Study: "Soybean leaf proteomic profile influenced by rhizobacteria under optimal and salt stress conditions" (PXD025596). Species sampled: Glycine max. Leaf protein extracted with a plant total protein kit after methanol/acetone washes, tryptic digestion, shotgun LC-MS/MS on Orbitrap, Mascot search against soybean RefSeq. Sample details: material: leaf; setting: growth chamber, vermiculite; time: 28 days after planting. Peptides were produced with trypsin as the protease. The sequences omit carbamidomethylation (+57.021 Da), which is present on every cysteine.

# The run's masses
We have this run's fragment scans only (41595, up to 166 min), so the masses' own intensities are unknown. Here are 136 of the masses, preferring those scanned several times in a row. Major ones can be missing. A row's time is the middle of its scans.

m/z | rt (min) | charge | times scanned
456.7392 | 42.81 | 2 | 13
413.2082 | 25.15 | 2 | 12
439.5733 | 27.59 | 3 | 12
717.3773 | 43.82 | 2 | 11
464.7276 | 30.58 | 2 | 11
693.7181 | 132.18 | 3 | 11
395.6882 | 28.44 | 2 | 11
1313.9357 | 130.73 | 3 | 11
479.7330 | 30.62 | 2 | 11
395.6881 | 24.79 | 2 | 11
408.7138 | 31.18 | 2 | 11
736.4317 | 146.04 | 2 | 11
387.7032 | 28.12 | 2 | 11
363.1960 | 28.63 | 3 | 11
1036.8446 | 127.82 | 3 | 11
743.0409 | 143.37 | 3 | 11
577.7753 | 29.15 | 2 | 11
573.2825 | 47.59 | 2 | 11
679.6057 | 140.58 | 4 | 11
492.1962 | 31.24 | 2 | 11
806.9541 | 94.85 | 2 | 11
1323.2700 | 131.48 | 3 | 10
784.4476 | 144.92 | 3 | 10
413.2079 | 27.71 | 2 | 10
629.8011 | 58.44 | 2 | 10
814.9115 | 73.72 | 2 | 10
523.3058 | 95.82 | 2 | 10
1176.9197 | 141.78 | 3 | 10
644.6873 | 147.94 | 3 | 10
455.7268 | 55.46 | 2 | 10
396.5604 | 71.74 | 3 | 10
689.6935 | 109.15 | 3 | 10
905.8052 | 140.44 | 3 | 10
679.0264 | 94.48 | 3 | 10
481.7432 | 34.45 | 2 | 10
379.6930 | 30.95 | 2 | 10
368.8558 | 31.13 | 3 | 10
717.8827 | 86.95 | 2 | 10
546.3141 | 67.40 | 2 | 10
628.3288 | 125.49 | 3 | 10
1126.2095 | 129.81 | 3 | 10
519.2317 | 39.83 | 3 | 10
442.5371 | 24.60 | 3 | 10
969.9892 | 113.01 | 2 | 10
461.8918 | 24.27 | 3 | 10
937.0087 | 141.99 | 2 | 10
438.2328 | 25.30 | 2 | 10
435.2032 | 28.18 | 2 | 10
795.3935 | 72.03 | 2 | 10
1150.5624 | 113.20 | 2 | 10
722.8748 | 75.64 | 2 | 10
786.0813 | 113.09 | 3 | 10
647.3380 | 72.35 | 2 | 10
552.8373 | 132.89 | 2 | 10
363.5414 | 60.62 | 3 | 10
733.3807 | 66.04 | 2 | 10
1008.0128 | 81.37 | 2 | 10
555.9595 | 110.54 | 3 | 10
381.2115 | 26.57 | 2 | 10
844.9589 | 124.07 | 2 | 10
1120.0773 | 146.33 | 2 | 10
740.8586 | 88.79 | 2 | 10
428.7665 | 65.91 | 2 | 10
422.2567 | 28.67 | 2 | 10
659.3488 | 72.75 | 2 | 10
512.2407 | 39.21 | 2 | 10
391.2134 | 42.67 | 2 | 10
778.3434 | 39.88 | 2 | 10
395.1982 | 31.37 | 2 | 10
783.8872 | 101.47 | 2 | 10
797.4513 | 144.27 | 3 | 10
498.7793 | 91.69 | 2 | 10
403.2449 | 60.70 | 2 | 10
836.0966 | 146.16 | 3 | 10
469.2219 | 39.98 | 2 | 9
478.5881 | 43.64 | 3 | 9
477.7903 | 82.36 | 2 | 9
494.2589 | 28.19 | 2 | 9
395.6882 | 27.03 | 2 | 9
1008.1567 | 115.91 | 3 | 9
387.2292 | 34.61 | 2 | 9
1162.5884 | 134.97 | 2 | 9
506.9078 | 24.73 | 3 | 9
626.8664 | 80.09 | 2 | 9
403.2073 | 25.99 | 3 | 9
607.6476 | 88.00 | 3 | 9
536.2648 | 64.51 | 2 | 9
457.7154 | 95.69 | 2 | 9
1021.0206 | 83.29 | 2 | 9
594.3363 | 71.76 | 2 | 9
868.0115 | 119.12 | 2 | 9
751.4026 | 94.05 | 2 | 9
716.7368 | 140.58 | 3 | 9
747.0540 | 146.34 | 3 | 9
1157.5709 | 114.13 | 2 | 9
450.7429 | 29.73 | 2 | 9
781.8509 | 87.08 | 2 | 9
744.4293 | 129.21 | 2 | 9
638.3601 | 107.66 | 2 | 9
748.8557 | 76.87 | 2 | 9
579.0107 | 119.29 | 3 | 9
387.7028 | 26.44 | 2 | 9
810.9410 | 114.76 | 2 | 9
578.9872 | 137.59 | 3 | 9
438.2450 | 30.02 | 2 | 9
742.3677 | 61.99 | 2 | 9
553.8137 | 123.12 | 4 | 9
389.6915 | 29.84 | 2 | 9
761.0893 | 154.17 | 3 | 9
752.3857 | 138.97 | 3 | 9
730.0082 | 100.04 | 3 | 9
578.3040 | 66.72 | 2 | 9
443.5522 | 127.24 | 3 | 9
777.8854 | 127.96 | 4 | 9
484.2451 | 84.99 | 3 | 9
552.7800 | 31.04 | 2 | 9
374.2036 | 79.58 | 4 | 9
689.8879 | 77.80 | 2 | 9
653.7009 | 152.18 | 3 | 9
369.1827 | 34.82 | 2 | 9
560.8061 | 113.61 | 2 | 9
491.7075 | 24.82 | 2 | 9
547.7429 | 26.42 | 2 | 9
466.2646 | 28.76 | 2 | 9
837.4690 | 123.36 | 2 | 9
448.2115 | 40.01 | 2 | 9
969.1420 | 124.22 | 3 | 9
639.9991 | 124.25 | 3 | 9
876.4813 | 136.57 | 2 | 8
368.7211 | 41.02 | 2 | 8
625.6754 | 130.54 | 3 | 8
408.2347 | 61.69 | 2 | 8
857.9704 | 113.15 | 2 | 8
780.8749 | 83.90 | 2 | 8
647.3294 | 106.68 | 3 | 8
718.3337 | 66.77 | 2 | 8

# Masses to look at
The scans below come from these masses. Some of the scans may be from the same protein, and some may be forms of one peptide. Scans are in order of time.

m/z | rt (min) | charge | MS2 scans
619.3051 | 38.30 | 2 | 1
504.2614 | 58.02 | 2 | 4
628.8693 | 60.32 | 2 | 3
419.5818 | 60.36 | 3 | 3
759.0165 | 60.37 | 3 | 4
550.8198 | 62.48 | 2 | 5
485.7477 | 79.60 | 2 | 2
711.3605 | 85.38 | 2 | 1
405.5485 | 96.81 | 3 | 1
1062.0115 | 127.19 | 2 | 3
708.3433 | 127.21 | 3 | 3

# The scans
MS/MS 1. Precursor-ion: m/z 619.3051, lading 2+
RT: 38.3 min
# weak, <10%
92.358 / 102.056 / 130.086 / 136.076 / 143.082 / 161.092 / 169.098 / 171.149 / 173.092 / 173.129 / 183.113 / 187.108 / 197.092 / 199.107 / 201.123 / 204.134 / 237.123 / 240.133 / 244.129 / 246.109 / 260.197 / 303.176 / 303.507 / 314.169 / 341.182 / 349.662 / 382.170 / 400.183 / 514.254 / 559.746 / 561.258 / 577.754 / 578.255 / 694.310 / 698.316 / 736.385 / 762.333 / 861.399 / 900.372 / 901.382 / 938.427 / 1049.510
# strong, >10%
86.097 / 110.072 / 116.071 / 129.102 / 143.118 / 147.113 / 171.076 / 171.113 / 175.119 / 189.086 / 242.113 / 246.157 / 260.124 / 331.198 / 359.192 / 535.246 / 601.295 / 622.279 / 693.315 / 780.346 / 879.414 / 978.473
Best hit: STAVVSASGSSER
How sure: firm, 99%
Not ruled out: none
Fragment matches: 102.056 [imm. E]; 143.118 [AV-CO internal]; 161.092 [a2+]; 169.098 [VS-H2O internal]; 171.076 [b2-H2O+]; 171.113 [AV internal]; 173.092 [TA internal]; 175.119 [y1+]; 187.108 [VS internal]; 189.086 [b2+]; 242.113 [b3-H2O+]; 246.109 [SAS internal]; 260.124 [b3+]; 331.198 [a4+]; 341.182 [b4-H2O+]; 359.192 [b4+]; 535.246 [y5+]; 622.279 [y6+]; 693.315 [y7+]; 762.333 [y8-H2O+]; 780.346 [y8+]; 861.399 [y9-H2O+]; 879.414 [y9+]; 1049.510 [y11+]

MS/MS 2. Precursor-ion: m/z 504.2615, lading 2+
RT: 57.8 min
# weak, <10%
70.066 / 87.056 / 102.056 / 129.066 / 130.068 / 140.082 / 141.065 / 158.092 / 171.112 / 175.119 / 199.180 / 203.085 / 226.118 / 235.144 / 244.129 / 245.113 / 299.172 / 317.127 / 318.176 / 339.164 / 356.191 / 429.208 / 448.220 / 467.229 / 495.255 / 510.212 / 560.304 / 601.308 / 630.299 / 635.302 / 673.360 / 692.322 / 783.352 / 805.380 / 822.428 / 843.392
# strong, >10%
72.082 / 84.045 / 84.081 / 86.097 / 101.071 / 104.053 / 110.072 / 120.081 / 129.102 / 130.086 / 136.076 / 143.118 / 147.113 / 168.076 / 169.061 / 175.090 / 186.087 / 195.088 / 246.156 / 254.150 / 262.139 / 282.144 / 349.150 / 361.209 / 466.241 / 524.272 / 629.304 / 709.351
Best hit: QGIGQYVDK
How sure: firm, 99%
Not ruled out: none
Fragment matches: 72.082 [imm. V]; 84.045 [imm. Q-NH3]; 84.081 [imm. K-NH3]; 86.097 [imm. L/I]; 101.071 [a1+]; 129.102 [y1-H2O+]; 130.086 [y1-NH3+]; 136.076 [imm. Y]; 143.118 [GI-CO internal]; 147.113 [y1+]; 158.092 [a2+]; 168.076 [b2-H2O+]; 169.061 [b2-NH3+]; 171.112 [GI internal]; 186.087 [b2+]; 244.129 [y2-H2O+]; 245.113 [y2-NH3+]; 262.139 [y2+]; 282.144 [b3-NH3+]; 299.172 [b3+]; 339.164 [b4-NH3+]; 349.150 [GQY internal]; 356.191 [b4+]; 361.209 [y3+]; 448.220 [GQYV internal]; 466.241 [b5-H2O+]; 467.229 [b5-NH3+]; 495.255 [prec-H2O++]; 524.272 [y4+]; 629.304 [b6-H2O+]; 635.302 [y5-NH3+]; 692.322 [y6-NH3+]; 709.351 [y6+]; 822.428 [y7+]; 843.392 [b8-H2O+]

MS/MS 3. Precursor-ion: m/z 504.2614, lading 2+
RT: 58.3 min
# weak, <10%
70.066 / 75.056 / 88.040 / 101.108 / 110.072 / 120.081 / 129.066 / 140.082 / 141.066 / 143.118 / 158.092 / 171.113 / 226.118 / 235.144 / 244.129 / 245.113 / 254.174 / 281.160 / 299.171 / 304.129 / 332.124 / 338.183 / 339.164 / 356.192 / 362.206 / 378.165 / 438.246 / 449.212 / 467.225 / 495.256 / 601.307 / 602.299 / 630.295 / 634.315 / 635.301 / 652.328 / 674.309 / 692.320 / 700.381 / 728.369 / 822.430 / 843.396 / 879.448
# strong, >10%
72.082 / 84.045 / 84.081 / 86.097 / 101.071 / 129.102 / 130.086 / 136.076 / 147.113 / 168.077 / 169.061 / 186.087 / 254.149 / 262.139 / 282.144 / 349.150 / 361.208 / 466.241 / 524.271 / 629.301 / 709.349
Same precursor as scan 2 and at about the same time. The peaks in common include that scan's b3+, b4+, y1+, y2+, y3+, y4+, y6+ and y7+.
Best hit: QGIGQYVDK
How sure: firm, 99%
Not ruled out: none
Fragment matches: 72.082 [imm. V]; 84.045 [imm. Q-NH3]; 84.081 [imm. K-NH3]; 86.097 [imm. L/I]; 88.040 [imm. D]; 101.071 [a1+]; 101.108 [imm. K]; 129.102 [y1-H2O+]; 130.086 [y1-NH3+]; 136.076 [imm. Y]; 143.118 [GI-CO internal]; 147.113 [y1+]; 158.092 [a2+]; 168.077 [b2-H2O+]; 169.061 [b2-NH3+]; 171.113 [GI internal]; 186.087 [b2+]; 244.129 [y2-H2O+]; 245.113 [y2-NH3+]; 262.139 [y2+]; 281.160 [b3-H2O+]; 282.144 [b3-NH3+]; 299.171 [b3+]; 338.183 [b4-H2O+]; 339.164 [b4-NH3+]; 349.150 [GQY internal]; 356.192 [b4+]; 361.208 [y3+]; 378.165 [YVD internal]; 466.241 [b5-H2O+]; 467.225 [b5-NH3+]; 495.256 [prec-H2O++]; 524.271 [y4+]; 629.301 [b6-H2O+]; 634.315 [y5-H2O+]; 635.301 [y5-NH3+]; 652.328 [y5+]; 692.320 [y6-NH3+]; 709.349 [y6+]; 728.369 [b7-H2O+]; 822.430 [y7+]; 843.396 [b8-H2O+]; 879.448 [y8+]

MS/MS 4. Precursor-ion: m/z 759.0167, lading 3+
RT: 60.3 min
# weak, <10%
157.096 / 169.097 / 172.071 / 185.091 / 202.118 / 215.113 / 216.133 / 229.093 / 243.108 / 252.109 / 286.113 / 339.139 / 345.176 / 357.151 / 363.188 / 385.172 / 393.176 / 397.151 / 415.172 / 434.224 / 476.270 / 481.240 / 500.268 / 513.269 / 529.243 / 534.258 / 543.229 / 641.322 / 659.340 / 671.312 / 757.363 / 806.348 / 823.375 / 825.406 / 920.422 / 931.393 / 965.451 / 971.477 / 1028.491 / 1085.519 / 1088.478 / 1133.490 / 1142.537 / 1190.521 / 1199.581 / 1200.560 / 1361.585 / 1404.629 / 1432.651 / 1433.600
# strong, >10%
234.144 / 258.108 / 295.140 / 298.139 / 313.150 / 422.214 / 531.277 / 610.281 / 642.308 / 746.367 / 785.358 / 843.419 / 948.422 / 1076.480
Best hit: AADYLHNYQGGGGGAPSQPAESK
How sure: firm, 99%
Not ruled out: none
Fragment matches: 157.096 [PS-CO internal]; 169.097 [AP internal]; 172.071 [GGG internal]; 185.091 [PS internal]; 216.133 [y2-H2O+]; 229.093 [GGGG internal]; 234.144 [y2+]; 243.108 [QGG internal]; 252.109 [HN internal]; 258.108 [b3+]; 295.140 [PSQ-H2O internal]; 298.139 [PAE internal]; 313.150 [PSQ internal]; 345.176 [y3-H2O+]; 363.188 [y3+]; 385.172 [PAES internal]; 415.172 [HNY internal]; 422.214 [y8++]; 434.224 [y4+]; 481.240 [PSQPA internal]; 513.269 [y5-H2O+]; 529.243 [DYLH internal]; 531.277 [y5+]; 534.258 [b5+]; 543.229 [HNYQ internal]; 610.281 [PSQPAE internal]; 641.322 [y6-H2O+]; 642.308 [y6-NH3+]; 659.340 [y6+]; 671.312 [b6+]; 746.367 [y7+]; 757.363 [a7+]; 785.358 [b7+]; 825.406 [y8-H2O+]; 843.419 [y8+]; 920.422 [a8+]; 931.393 [b8-NH3+]; 948.422 [b8+]; 971.477 [y10+]; 1028.491 [y11+]; 1076.480 [b9+]; 1085.519 [y12+]; 1133.490 [b10+]; 1142.537 [y13+]; 1190.521 [b11+]; 1361.585 [b14+]

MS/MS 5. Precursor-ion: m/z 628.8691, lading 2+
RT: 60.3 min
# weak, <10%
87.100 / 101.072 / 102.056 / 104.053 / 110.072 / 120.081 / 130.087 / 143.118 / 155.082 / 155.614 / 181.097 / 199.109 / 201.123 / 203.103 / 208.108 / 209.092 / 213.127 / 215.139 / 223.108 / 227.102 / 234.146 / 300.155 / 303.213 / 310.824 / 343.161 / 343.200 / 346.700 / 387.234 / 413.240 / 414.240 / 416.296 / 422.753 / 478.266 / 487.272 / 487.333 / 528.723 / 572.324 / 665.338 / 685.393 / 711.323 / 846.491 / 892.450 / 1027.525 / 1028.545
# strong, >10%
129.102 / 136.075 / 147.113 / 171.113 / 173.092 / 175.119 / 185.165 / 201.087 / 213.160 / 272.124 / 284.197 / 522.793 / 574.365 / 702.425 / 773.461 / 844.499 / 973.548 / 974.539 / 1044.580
Best hit: LVAEAAQSALKR
How sure: firm, 99%
Not ruled out: none
Fragment matches: 101.072 [imm. Q]; 102.056 [imm. E]; 143.118 [VA-CO internal]; 171.113 [VA internal]; 173.092 [AE-CO internal]; 175.119 [y1+]; 185.165 [a2+]; 201.087 [AE internal]; 213.160 [b2+]; 272.124 [AEA internal]; 284.197 [b3+]; 300.155 [VAE internal]; 303.213 [y2+]; 343.161 [AEAA internal]; 343.200 [y6-NH3++]; 387.234 [y7++]; 413.240 [b4+]; 414.240 [y8-NH3++]; 416.296 [y3+]; 422.753 [y8++]; 478.266 [y9-H2O++]; 487.272 [y9++]; 487.333 [y4+]; 522.793 [y10++]; 572.324 [y11++]; 574.365 [y5+]; 685.393 [y6-NH3+]; 702.425 [y6+]; 773.461 [y7+]; 844.499 [y8+]; 973.548 [y9+]; 1044.580 [y10+]

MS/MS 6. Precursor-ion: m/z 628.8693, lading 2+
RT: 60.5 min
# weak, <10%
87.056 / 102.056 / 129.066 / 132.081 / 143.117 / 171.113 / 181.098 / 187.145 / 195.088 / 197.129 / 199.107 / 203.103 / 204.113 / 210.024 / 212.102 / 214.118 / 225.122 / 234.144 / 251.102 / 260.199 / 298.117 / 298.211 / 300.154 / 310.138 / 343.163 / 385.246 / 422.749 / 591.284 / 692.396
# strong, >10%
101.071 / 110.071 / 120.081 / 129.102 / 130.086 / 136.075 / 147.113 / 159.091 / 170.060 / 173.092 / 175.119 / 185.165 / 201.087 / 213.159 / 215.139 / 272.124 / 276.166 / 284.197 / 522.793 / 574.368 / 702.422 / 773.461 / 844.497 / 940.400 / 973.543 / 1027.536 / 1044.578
The same precursor as scan 5 and at about the same time. The peaks in common include scan 5's y5+, y6+, y7+, y8+, y8++, y9+, y10+ and y10++.
Best hit: LVAEAAQSALKR
How sure: firm, 99%
Not ruled out: none
Fragment matches: 101.071 [imm. Q]; 102.056 [imm. E]; 143.117 [VA-CO internal]; 171.113 [VA internal]; 173.092 [AE-CO internal]; 175.119 [y1+]; 185.165 [a2+]; 201.087 [AE internal]; 213.159 [b2+]; 272.124 [AEA internal]; 284.197 [b3+]; 300.154 [VAE internal]; 343.163 [AEAA internal]; 422.749 [y8++]; 522.793 [y10++]; 574.368 [y5+]; 702.422 [y6+]; 773.461 [y7+]; 844.497 [y8+]; 973.543 [y9+]; 1044.578 [y10+]

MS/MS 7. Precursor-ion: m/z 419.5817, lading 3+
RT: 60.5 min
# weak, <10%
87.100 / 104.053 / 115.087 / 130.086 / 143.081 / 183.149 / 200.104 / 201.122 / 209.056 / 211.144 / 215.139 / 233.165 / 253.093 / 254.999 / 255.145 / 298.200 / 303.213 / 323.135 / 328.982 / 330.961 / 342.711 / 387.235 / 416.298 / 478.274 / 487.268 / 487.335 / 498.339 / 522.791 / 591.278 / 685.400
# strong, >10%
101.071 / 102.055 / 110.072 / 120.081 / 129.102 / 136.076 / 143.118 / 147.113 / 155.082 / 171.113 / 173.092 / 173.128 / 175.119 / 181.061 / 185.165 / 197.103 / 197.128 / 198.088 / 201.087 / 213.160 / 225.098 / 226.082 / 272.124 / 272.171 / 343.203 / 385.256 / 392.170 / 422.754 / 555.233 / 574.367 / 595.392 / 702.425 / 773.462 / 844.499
Same neutral mass as scan 5, at another charge and at about the same time. Shared peaks include scan 5's y4+, y5+, y6+, y7+, y7++, y8+, y8++ and y10++.
Best hit: LVAEAAQSALKR
How sure: firm, 99%
Not ruled out: none
Fragment matches: 101.071 [imm. Q]; 102.055 [imm. E]; 175.119 [y1+]; 185.165 [a2+]; 213.160 [b2+]; 272.124 [AEA internal]; 303.213 [y2+]; 342.711 [y6-H2O++]; 343.203 [y6-NH3++]; 387.235 [y7++]; 416.298 [y3+]; 422.754 [y8++]; 478.274 [y9-H2O++]; 487.335 [y4+]; 522.791 [y10++]; 574.367 [y5+]; 685.400 [y6-NH3+]; 702.425 [y6+]; 773.462 [y7+]; 844.499 [y8+]

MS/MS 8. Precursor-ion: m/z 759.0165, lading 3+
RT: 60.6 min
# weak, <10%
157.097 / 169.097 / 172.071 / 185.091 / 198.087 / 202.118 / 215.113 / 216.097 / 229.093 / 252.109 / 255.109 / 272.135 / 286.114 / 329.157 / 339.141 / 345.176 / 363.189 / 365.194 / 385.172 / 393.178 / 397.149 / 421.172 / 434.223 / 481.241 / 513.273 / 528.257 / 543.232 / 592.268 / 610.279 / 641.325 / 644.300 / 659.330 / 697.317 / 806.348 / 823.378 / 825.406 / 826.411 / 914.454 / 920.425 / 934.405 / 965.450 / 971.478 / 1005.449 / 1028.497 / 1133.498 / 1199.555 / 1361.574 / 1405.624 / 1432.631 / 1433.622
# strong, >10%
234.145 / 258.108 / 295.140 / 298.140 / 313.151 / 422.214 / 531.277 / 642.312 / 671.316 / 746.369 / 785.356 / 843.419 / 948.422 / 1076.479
Same precursor as scan 4 and at about the same time. The peaks in common include that scan's y4+, y5+, y6+, y7+, y8+, y8++, y10+ and y11+.
Best hit: AADYLHNYQGGGGGAPSQPAESK
How sure: firm, 99%
Not ruled out: none
Fragment matches: 157.097 [PS-CO internal]; 169.097 [AP internal]; 172.071 [GGG internal]; 185.091 [PS internal]; 198.087 [SQ-H2O internal]; 216.097 [SQ internal]; 229.093 [GGGG internal]; 234.145 [y2+]; 252.109 [HN internal]; 258.108 [b3+]; 295.140 [PSQ-H2O internal]; 298.140 [PAE internal]; 313.151 [PSQ internal]; 345.176 [y3-H2O+]; 363.189 [y3+]; 365.194 [LHN internal]; 385.172 [PAES internal]; 393.178 [b7++]; 421.172 [b4+]; 422.214 [y8++]; 434.223 [y4+]; 481.241 [PSQPA internal]; 513.273 [y5-H2O+]; 528.257 [YLHN internal]; 531.277 [y5+]; 543.232 [HNYQ internal]; 610.279 [PSQPAE internal]; 641.325 [y6-H2O+]; 642.312 [y6-NH3+]; 659.330 [y6+]; 671.316 [b6+]; 746.369 [y7+]; 785.356 [b7+]; 825.406 [y8-H2O+]; 826.411 [y8-H2O+ iso1]; 843.419 [y8+]; 914.454 [y9+]; 920.425 [a8+]; 948.422 [b8+]; 971.478 [y10+]; 1028.497 [y11+]; 1076.479 [b9+]; 1133.498 [b10+]; 1199.555 [y14+]; 1361.574 [b14+]; 1432.631 [b15+]; 1433.622 [b15+ iso1]

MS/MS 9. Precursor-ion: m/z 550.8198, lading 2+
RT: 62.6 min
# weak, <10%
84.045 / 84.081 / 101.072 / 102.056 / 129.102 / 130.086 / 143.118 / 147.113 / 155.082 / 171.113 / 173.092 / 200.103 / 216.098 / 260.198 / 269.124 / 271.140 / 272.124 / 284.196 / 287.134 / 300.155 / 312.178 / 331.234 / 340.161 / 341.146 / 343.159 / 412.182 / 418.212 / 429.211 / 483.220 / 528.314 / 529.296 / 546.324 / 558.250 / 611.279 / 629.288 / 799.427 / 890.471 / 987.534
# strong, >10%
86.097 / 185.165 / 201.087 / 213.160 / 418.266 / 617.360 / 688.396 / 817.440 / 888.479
Compared with scan 7, the neutral mass is about 156.10 Da lighter. Shared peaks include scan 7's b2+. Moved by the same mass: scan 7's y2+ to 147.113 (y1+ here), y3+ to 260.198 (y2+ here), y4+ to 331.234 (y3+ here), y5+ to 418.266 (y4+ here), y6+ to 546.324 (y5+ here).
Best hit: LVAEAAQSALK
How sure: firm, 99%
Not ruled out: none
Fragment matches: 84.045 [imm. E-H2O]; 84.081 [imm. K-NH3]; 86.097 [imm. L/I]; 101.072 [imm. Q]; 102.056 [imm. E]; 129.102 [y1-H2O+]; 130.086 [y1-NH3+]; 143.118 [VA-CO internal]; 147.113 [y1+]; 171.113 [VA internal]; 173.092 [AE-CO internal]; 185.165 [a2+]; 200.103 [AQ internal]; 201.087 [AE internal]; 213.160 [b2+]; 216.098 [QS internal]; 260.198 [y2+]; 269.124 [AQS-H2O internal]; 271.140 [AAQ internal]; 272.124 [AEA internal]; 284.196 [b3+]; 287.134 [AQS internal]; 300.155 [VAE internal]; 331.234 [y3+]; 343.159 [AEAA internal]; 418.266 [y4+]; 528.314 [y5-H2O+]; 529.296 [y5-NH3+]; 546.324 [y5+]; 617.360 [y6+]; 688.396 [y7+]; 799.427 [y8-H2O+]; 817.440 [y8+]; 888.479 [y9+]

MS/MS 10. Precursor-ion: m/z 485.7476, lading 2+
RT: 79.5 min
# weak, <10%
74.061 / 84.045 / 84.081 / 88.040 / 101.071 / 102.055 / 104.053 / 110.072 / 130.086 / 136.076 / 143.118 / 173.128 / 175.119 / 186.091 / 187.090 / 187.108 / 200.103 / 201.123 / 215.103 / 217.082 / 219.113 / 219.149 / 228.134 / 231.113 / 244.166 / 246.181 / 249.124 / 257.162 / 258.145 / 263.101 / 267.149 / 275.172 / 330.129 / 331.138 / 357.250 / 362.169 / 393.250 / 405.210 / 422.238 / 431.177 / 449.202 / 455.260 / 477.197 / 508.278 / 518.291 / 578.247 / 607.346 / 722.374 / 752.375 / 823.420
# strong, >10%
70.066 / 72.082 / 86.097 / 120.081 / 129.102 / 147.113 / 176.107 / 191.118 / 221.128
Best hit: FTDVDFVK
How sure: firm, 99%
Not ruled out: none
Fragment matches: 72.082 [imm. V]; 74.061 [imm. T]; 84.081 [imm. K-NH3]; 88.040 [imm. D]; 120.081 [imm. F]; 129.102 [y1-H2O+]; 130.086 [y1-NH3+]; 147.113 [y1+]; 187.108 [DV-CO internal]; 215.103 [DV internal]; 217.082 [TD internal]; 221.128 [a2+]; 231.113 [b2-H2O+]; 246.181 [y2+]; 249.124 [b2+]; 263.101 [DF internal]; 330.129 [DVD internal]; 362.169 [VDF internal]; 393.250 [y3+]; 431.177 [TDVD internal]; 477.197 [DVDF internal]; 508.278 [y4+]; 578.247 [b5+]; 607.346 [y5+]; 722.374 [y6+]; 823.420 [y7+]

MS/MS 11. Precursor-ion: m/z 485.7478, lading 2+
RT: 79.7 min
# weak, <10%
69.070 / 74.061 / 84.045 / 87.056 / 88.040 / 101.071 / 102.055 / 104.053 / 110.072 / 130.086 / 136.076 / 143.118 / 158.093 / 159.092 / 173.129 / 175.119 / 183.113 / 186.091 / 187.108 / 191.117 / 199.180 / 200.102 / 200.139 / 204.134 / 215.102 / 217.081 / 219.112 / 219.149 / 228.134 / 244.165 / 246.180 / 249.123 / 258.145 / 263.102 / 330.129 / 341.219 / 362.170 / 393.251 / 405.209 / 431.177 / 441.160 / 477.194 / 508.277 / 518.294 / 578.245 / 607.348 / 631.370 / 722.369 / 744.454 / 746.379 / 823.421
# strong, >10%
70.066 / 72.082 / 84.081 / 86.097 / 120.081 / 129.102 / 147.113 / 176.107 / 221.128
Same precursor as scan 10 and at about the same time. Recurring here: that scan's b5+, y1+, y2+, y3+, y4+, y5+, y6+ and y7+.
Best hit: FTDVDFVK
How sure: firm, 99%
Not ruled out: none
Fragment matches: 72.082 [imm. V]; 74.061 [imm. T]; 84.081 [imm. K-NH3]; 88.040 [imm. D]; 120.081 [imm. F]; 129.102 [y1-H2O+]; 130.086 [y1-NH3+]; 147.113 [y1+]; 187.108 [DV-CO internal]; 215.102 [DV internal]; 217.081 [TD internal]; 221.128 [a2+]; 246.180 [y2+]; 249.123 [b2+]; 263.102 [DF internal]; 330.129 [DVD internal]; 362.170 [VDF internal]; 393.251 [y3+]; 431.177 [TDVD internal]; 508.277 [y4+]; 578.245 [b5+]; 607.348 [y5+]; 722.369 [y6+]; 823.421 [y7+]

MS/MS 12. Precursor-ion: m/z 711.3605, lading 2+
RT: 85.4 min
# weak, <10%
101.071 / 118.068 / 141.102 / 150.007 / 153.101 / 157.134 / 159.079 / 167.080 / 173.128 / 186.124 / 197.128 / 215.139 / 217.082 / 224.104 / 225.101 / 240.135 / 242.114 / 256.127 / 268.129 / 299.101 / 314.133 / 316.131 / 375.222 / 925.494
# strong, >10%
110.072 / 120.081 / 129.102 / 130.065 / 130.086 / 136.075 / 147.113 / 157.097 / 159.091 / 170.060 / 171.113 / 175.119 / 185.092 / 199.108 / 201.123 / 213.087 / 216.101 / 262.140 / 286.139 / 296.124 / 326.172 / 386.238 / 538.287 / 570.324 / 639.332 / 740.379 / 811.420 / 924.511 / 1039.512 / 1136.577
Best hit: SPTPDIATTYLDK
How sure: firm, 99%
Not ruled out: none
Fragment matches: 129.102 [y1-H2O+]; 130.086 [y1-NH3+]; 136.075 [imm. Y]; 147.113 [y1+]; 157.097 [a2+]; 167.080 [b2-H2O+]; 171.113 [PT-CO internal]; 185.092 [b2+]; 199.108 [PT internal]; 213.087 [PD internal]; 262.140 [y2+]; 268.129 [b3-H2O+]; 286.139 [b3+]; 296.124 [TPD-H2O internal]; 314.133 [TPD internal]; 326.172 [PDI internal]; 375.222 [y3+]; 538.287 [y4+]; 639.332 [y5+]; 740.379 [y6+]; 811.420 [y7+]; 924.511 [y8+]; 1136.577 [y10+]

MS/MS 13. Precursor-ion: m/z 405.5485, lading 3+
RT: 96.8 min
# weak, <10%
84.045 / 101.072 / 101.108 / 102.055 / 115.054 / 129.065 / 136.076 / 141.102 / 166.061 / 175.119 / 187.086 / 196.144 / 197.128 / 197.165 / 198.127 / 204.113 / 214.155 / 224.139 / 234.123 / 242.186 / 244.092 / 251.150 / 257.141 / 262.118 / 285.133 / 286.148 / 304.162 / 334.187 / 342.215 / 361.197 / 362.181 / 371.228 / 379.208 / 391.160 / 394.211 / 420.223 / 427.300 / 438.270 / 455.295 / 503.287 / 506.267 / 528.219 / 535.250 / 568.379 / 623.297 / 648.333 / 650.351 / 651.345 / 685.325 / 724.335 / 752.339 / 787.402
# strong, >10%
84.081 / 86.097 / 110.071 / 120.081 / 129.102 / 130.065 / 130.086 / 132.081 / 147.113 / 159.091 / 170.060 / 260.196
Best hit: WQLHFNELK
How sure: good, 90%
Not ruled out: WQLHFNEIK [speculative, 5%]
Fragment matches for the leading candidate: 84.045 [imm. E-H2O]; 84.081 [imm. K-NH3]; 86.097 [imm. L/I]; 101.072 [imm. Q]; 101.108 [imm. K]; 102.055 [imm. E]; 110.071 [imm. H]; 120.081 [imm. F]; 129.102 [y1-H2O+]; 130.086 [y1-NH3+]; 147.113 [y1+]; 159.091 [imm. W]; 234.123 [FN-CO internal]; 242.186 [y2-H2O+]; 244.092 [NE internal]; 251.150 [LH internal]; 257.141 [HF-CO internal]; 260.196 [y2+]; 262.118 [FN internal]; 285.133 [HF internal]; 371.228 [y3-H2O+]; 379.208 [QLH internal]; 391.160 [FNE internal]; 394.211 [y6++]; 503.287 [y4+]; 506.267 [y8-NH3++]; 528.219 [HFNE internal]; 650.351 [y5+]; 787.402 [y6+]

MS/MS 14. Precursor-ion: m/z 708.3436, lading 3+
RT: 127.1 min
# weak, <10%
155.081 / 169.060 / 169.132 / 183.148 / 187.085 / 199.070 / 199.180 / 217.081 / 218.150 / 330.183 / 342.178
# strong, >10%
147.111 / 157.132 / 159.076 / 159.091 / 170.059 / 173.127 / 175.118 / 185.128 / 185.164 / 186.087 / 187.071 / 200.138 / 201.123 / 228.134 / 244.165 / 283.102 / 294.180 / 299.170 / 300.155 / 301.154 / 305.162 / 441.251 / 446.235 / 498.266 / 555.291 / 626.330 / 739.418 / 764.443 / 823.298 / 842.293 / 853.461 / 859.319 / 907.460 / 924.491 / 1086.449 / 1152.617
Best hit: GEESGGGGGGGGLGGLANLAGGFFK
How sure: firm, 99%
Not ruled out: none
Fragment matches: 147.111 [y1+]; 157.132 [LA-CO internal]; 159.076 [a2+]; 169.060 [b2-H2O+]; 185.128 [LA internal]; 186.087 [AN internal]; 187.071 [b2+]; 199.070 [ES-H2O internal]; 200.138 [NL-CO internal]; 217.081 [ES internal]; 228.134 [NL internal]; 294.180 [y2+]; 299.170 [LAN internal]; 441.251 [y3+]; 498.266 [y4+]; 555.291 [y5+]; 626.330 [y6+]; 739.418 [y7+]; 853.461 [y8+]; 859.319 [b12+]; 907.460 [y9-NH3+]; 924.491 [y9+]; 1086.449 [b15+]

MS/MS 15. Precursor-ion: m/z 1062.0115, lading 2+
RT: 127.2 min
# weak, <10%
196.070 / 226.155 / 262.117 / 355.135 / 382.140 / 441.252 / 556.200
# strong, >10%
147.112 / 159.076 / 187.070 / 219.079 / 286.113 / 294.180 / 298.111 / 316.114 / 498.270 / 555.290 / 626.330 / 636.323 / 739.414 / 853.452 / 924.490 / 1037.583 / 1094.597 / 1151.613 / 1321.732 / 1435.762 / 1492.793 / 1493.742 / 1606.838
The same neutral mass as scan 14, at another charge and at about the same time. Shared peaks include scan 14's y2+, y3+, y4+, y5+, y6+, y7+, y8+ and y9+.
Best hit: GEESGGGGGGGGLGGLANLAGGFFK
How sure: firm, 99%
Not ruled out: none
Fragment matches: 147.112 [y1+]; 159.076 [a2+]; 187.070 [b2+]; 262.117 [GGF internal]; 294.180 [y2+]; 316.114 [b3+]; 441.252 [y3+]; 498.270 [y4+]; 555.290 [y5+]; 556.200 [b7-H2O+]; 626.330 [y6+]; 739.414 [y7+]; 853.452 [y8+]; 924.490 [y9+]; 1037.583 [y10+]; 1094.597 [y11+]; 1151.613 [y12+]; 1321.732 [y14+]; 1435.762 [y16+]; 1492.793 [y17+]; 1606.838 [y19+]

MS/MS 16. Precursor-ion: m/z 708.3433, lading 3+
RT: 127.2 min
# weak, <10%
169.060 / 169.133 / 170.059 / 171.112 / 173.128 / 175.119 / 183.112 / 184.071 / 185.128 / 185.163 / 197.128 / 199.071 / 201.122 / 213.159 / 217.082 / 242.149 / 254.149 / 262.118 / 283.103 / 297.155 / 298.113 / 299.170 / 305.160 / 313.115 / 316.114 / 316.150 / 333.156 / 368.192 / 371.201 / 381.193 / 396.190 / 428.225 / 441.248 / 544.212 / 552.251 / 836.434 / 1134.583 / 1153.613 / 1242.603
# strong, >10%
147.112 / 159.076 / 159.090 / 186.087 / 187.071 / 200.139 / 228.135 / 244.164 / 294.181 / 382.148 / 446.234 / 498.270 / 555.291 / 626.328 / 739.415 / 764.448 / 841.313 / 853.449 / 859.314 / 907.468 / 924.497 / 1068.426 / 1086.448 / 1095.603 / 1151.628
The same neutral mass as scan 15, in a different charge state and at about the same time. Shared peaks include that scan's y3+, y4+, y5+, y6+, y7+, y8+, y9+ and y12+.
Best hit: GEESGGGGGGGGLGGLANLAGGFFK
How sure: firm, 99%
Not ruled out: none
Fragment matches: 147.112 [y1+]; 159.076 [a2+]; 169.060 [b2-H2O+]; 171.112 [GL internal]; 185.128 [LA internal]; 186.087 [AN internal]; 187.071 [b2+]; 199.071 [ES-H2O internal]; 200.139 [NL-CO internal]; 217.082 [ES internal]; 228.135 [NL internal]; 242.149 [GLA internal]; 262.118 [GGF internal]; 294.181 [y2+]; 299.170 [LAN internal]; 305.160 [y6-NH3++]; 316.114 [b3+]; 333.156 [AGGF internal]; 441.248 [y3+]; 498.270 [y4+]; 555.291 [y5+]; 626.328 [y6+]; 739.415 [y7+]; 836.434 [y8-NH3+]; 841.313 [b12-H2O+]; 853.449 [y8+]; 859.314 [b12+]; 907.468 [y9-NH3+]; 924.497 [y9+]; 1068.426 [b15-H2O+]; 1086.448 [b15+]; 1134.583 [y12-NH3+]; 1151.628 [y12+]

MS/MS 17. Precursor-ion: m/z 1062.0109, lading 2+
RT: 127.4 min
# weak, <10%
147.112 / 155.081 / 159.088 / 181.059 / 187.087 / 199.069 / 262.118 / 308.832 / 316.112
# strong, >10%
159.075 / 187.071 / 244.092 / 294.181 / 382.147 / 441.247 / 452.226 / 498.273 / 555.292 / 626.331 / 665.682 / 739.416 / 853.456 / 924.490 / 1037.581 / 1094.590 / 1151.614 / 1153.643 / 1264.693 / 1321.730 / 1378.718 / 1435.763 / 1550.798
Same neutral mass as scan 16, in a different charge state and at about the same time. Shared peaks include scan 16's y3+, y4+, y5+, y6+, y7+, y8+, y9+ and y12+.
Best hit: GEESGGGGGGGGLGGLANLAGGFFK
How sure: firm, 99%
Not ruled out: none
Fragment matches: 147.112 [y1+]; 159.075 [a2+]; 187.071 [b2+]; 262.118 [GGF internal]; 294.181 [y2+]; 316.112 [b3+]; 441.247 [y3+]; 498.273 [y4+]; 555.292 [y5+]; 626.331 [y6+]; 739.416 [y7+]; 853.456 [y8+]; 924.490 [y9+]; 1037.581 [y10+]; 1094.590 [y11+]; 1151.614 [y12+]; 1264.693 [y13+]; 1321.730 [y14+]; 1435.763 [y16+]

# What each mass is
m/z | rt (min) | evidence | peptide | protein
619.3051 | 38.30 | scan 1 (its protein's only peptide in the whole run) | STAVVSASGSSER | Uncharacterized protein (A0A0R0I3N7) (rests on one peptide)
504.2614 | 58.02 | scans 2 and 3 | QGIGQYVDK | Nodulin-related protein 1 (I1NDJ4)
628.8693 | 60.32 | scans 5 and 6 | LVAEAAQSALKR | Nodulin-related protein 1 (I1NDJ4)
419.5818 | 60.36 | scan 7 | LVAEAAQSALKR | Nodulin-related protein 1 (I1NDJ4)
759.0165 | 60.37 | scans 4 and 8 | AADYLHNYQGGGGGAPSQPAESK | Nodulin-related protein 1 (I1NDJ4)
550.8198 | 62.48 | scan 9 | LVAEAAQSALK | Nodulin-related protein 1 (I1NDJ4)
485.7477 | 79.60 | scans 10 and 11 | FTDVDFVK | Thioredoxin domain-containing protein (C6T2B8)
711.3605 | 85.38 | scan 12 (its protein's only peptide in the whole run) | SPTPDIATTYLDK | Magnesium-dependent phosphatase (I1KL51) (rests on one peptide)
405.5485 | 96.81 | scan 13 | WQLHFNELK | Thioredoxin domain-containing protein (C6T2B8)
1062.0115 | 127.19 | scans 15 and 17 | GEESGGGGGGGGLGGLANLAGGFFK | Nodulin-related protein 1 (I1NDJ4)
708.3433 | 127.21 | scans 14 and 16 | GEESGGGGGGGGLGGLANLAGGFFK | Nodulin-related protein 1 (I1NDJ4)

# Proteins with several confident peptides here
- Scans 2, 3, 4, 5, 6, 7, 8, 9, 14, 15, 16 and 17: 5 peptides of Nodulin-related protein 1 (LOC100804187, I1NDJ4). These scans cover residues 26-37 and 68-124 of its 125 residues.
- Scans 10, 11 and 13: 2 peptides of Thioredoxin domain-containing protein (GLYMA_09G240800, C6T2B8). These scans cover residues 58-66 and 98-105 of its 157 residues.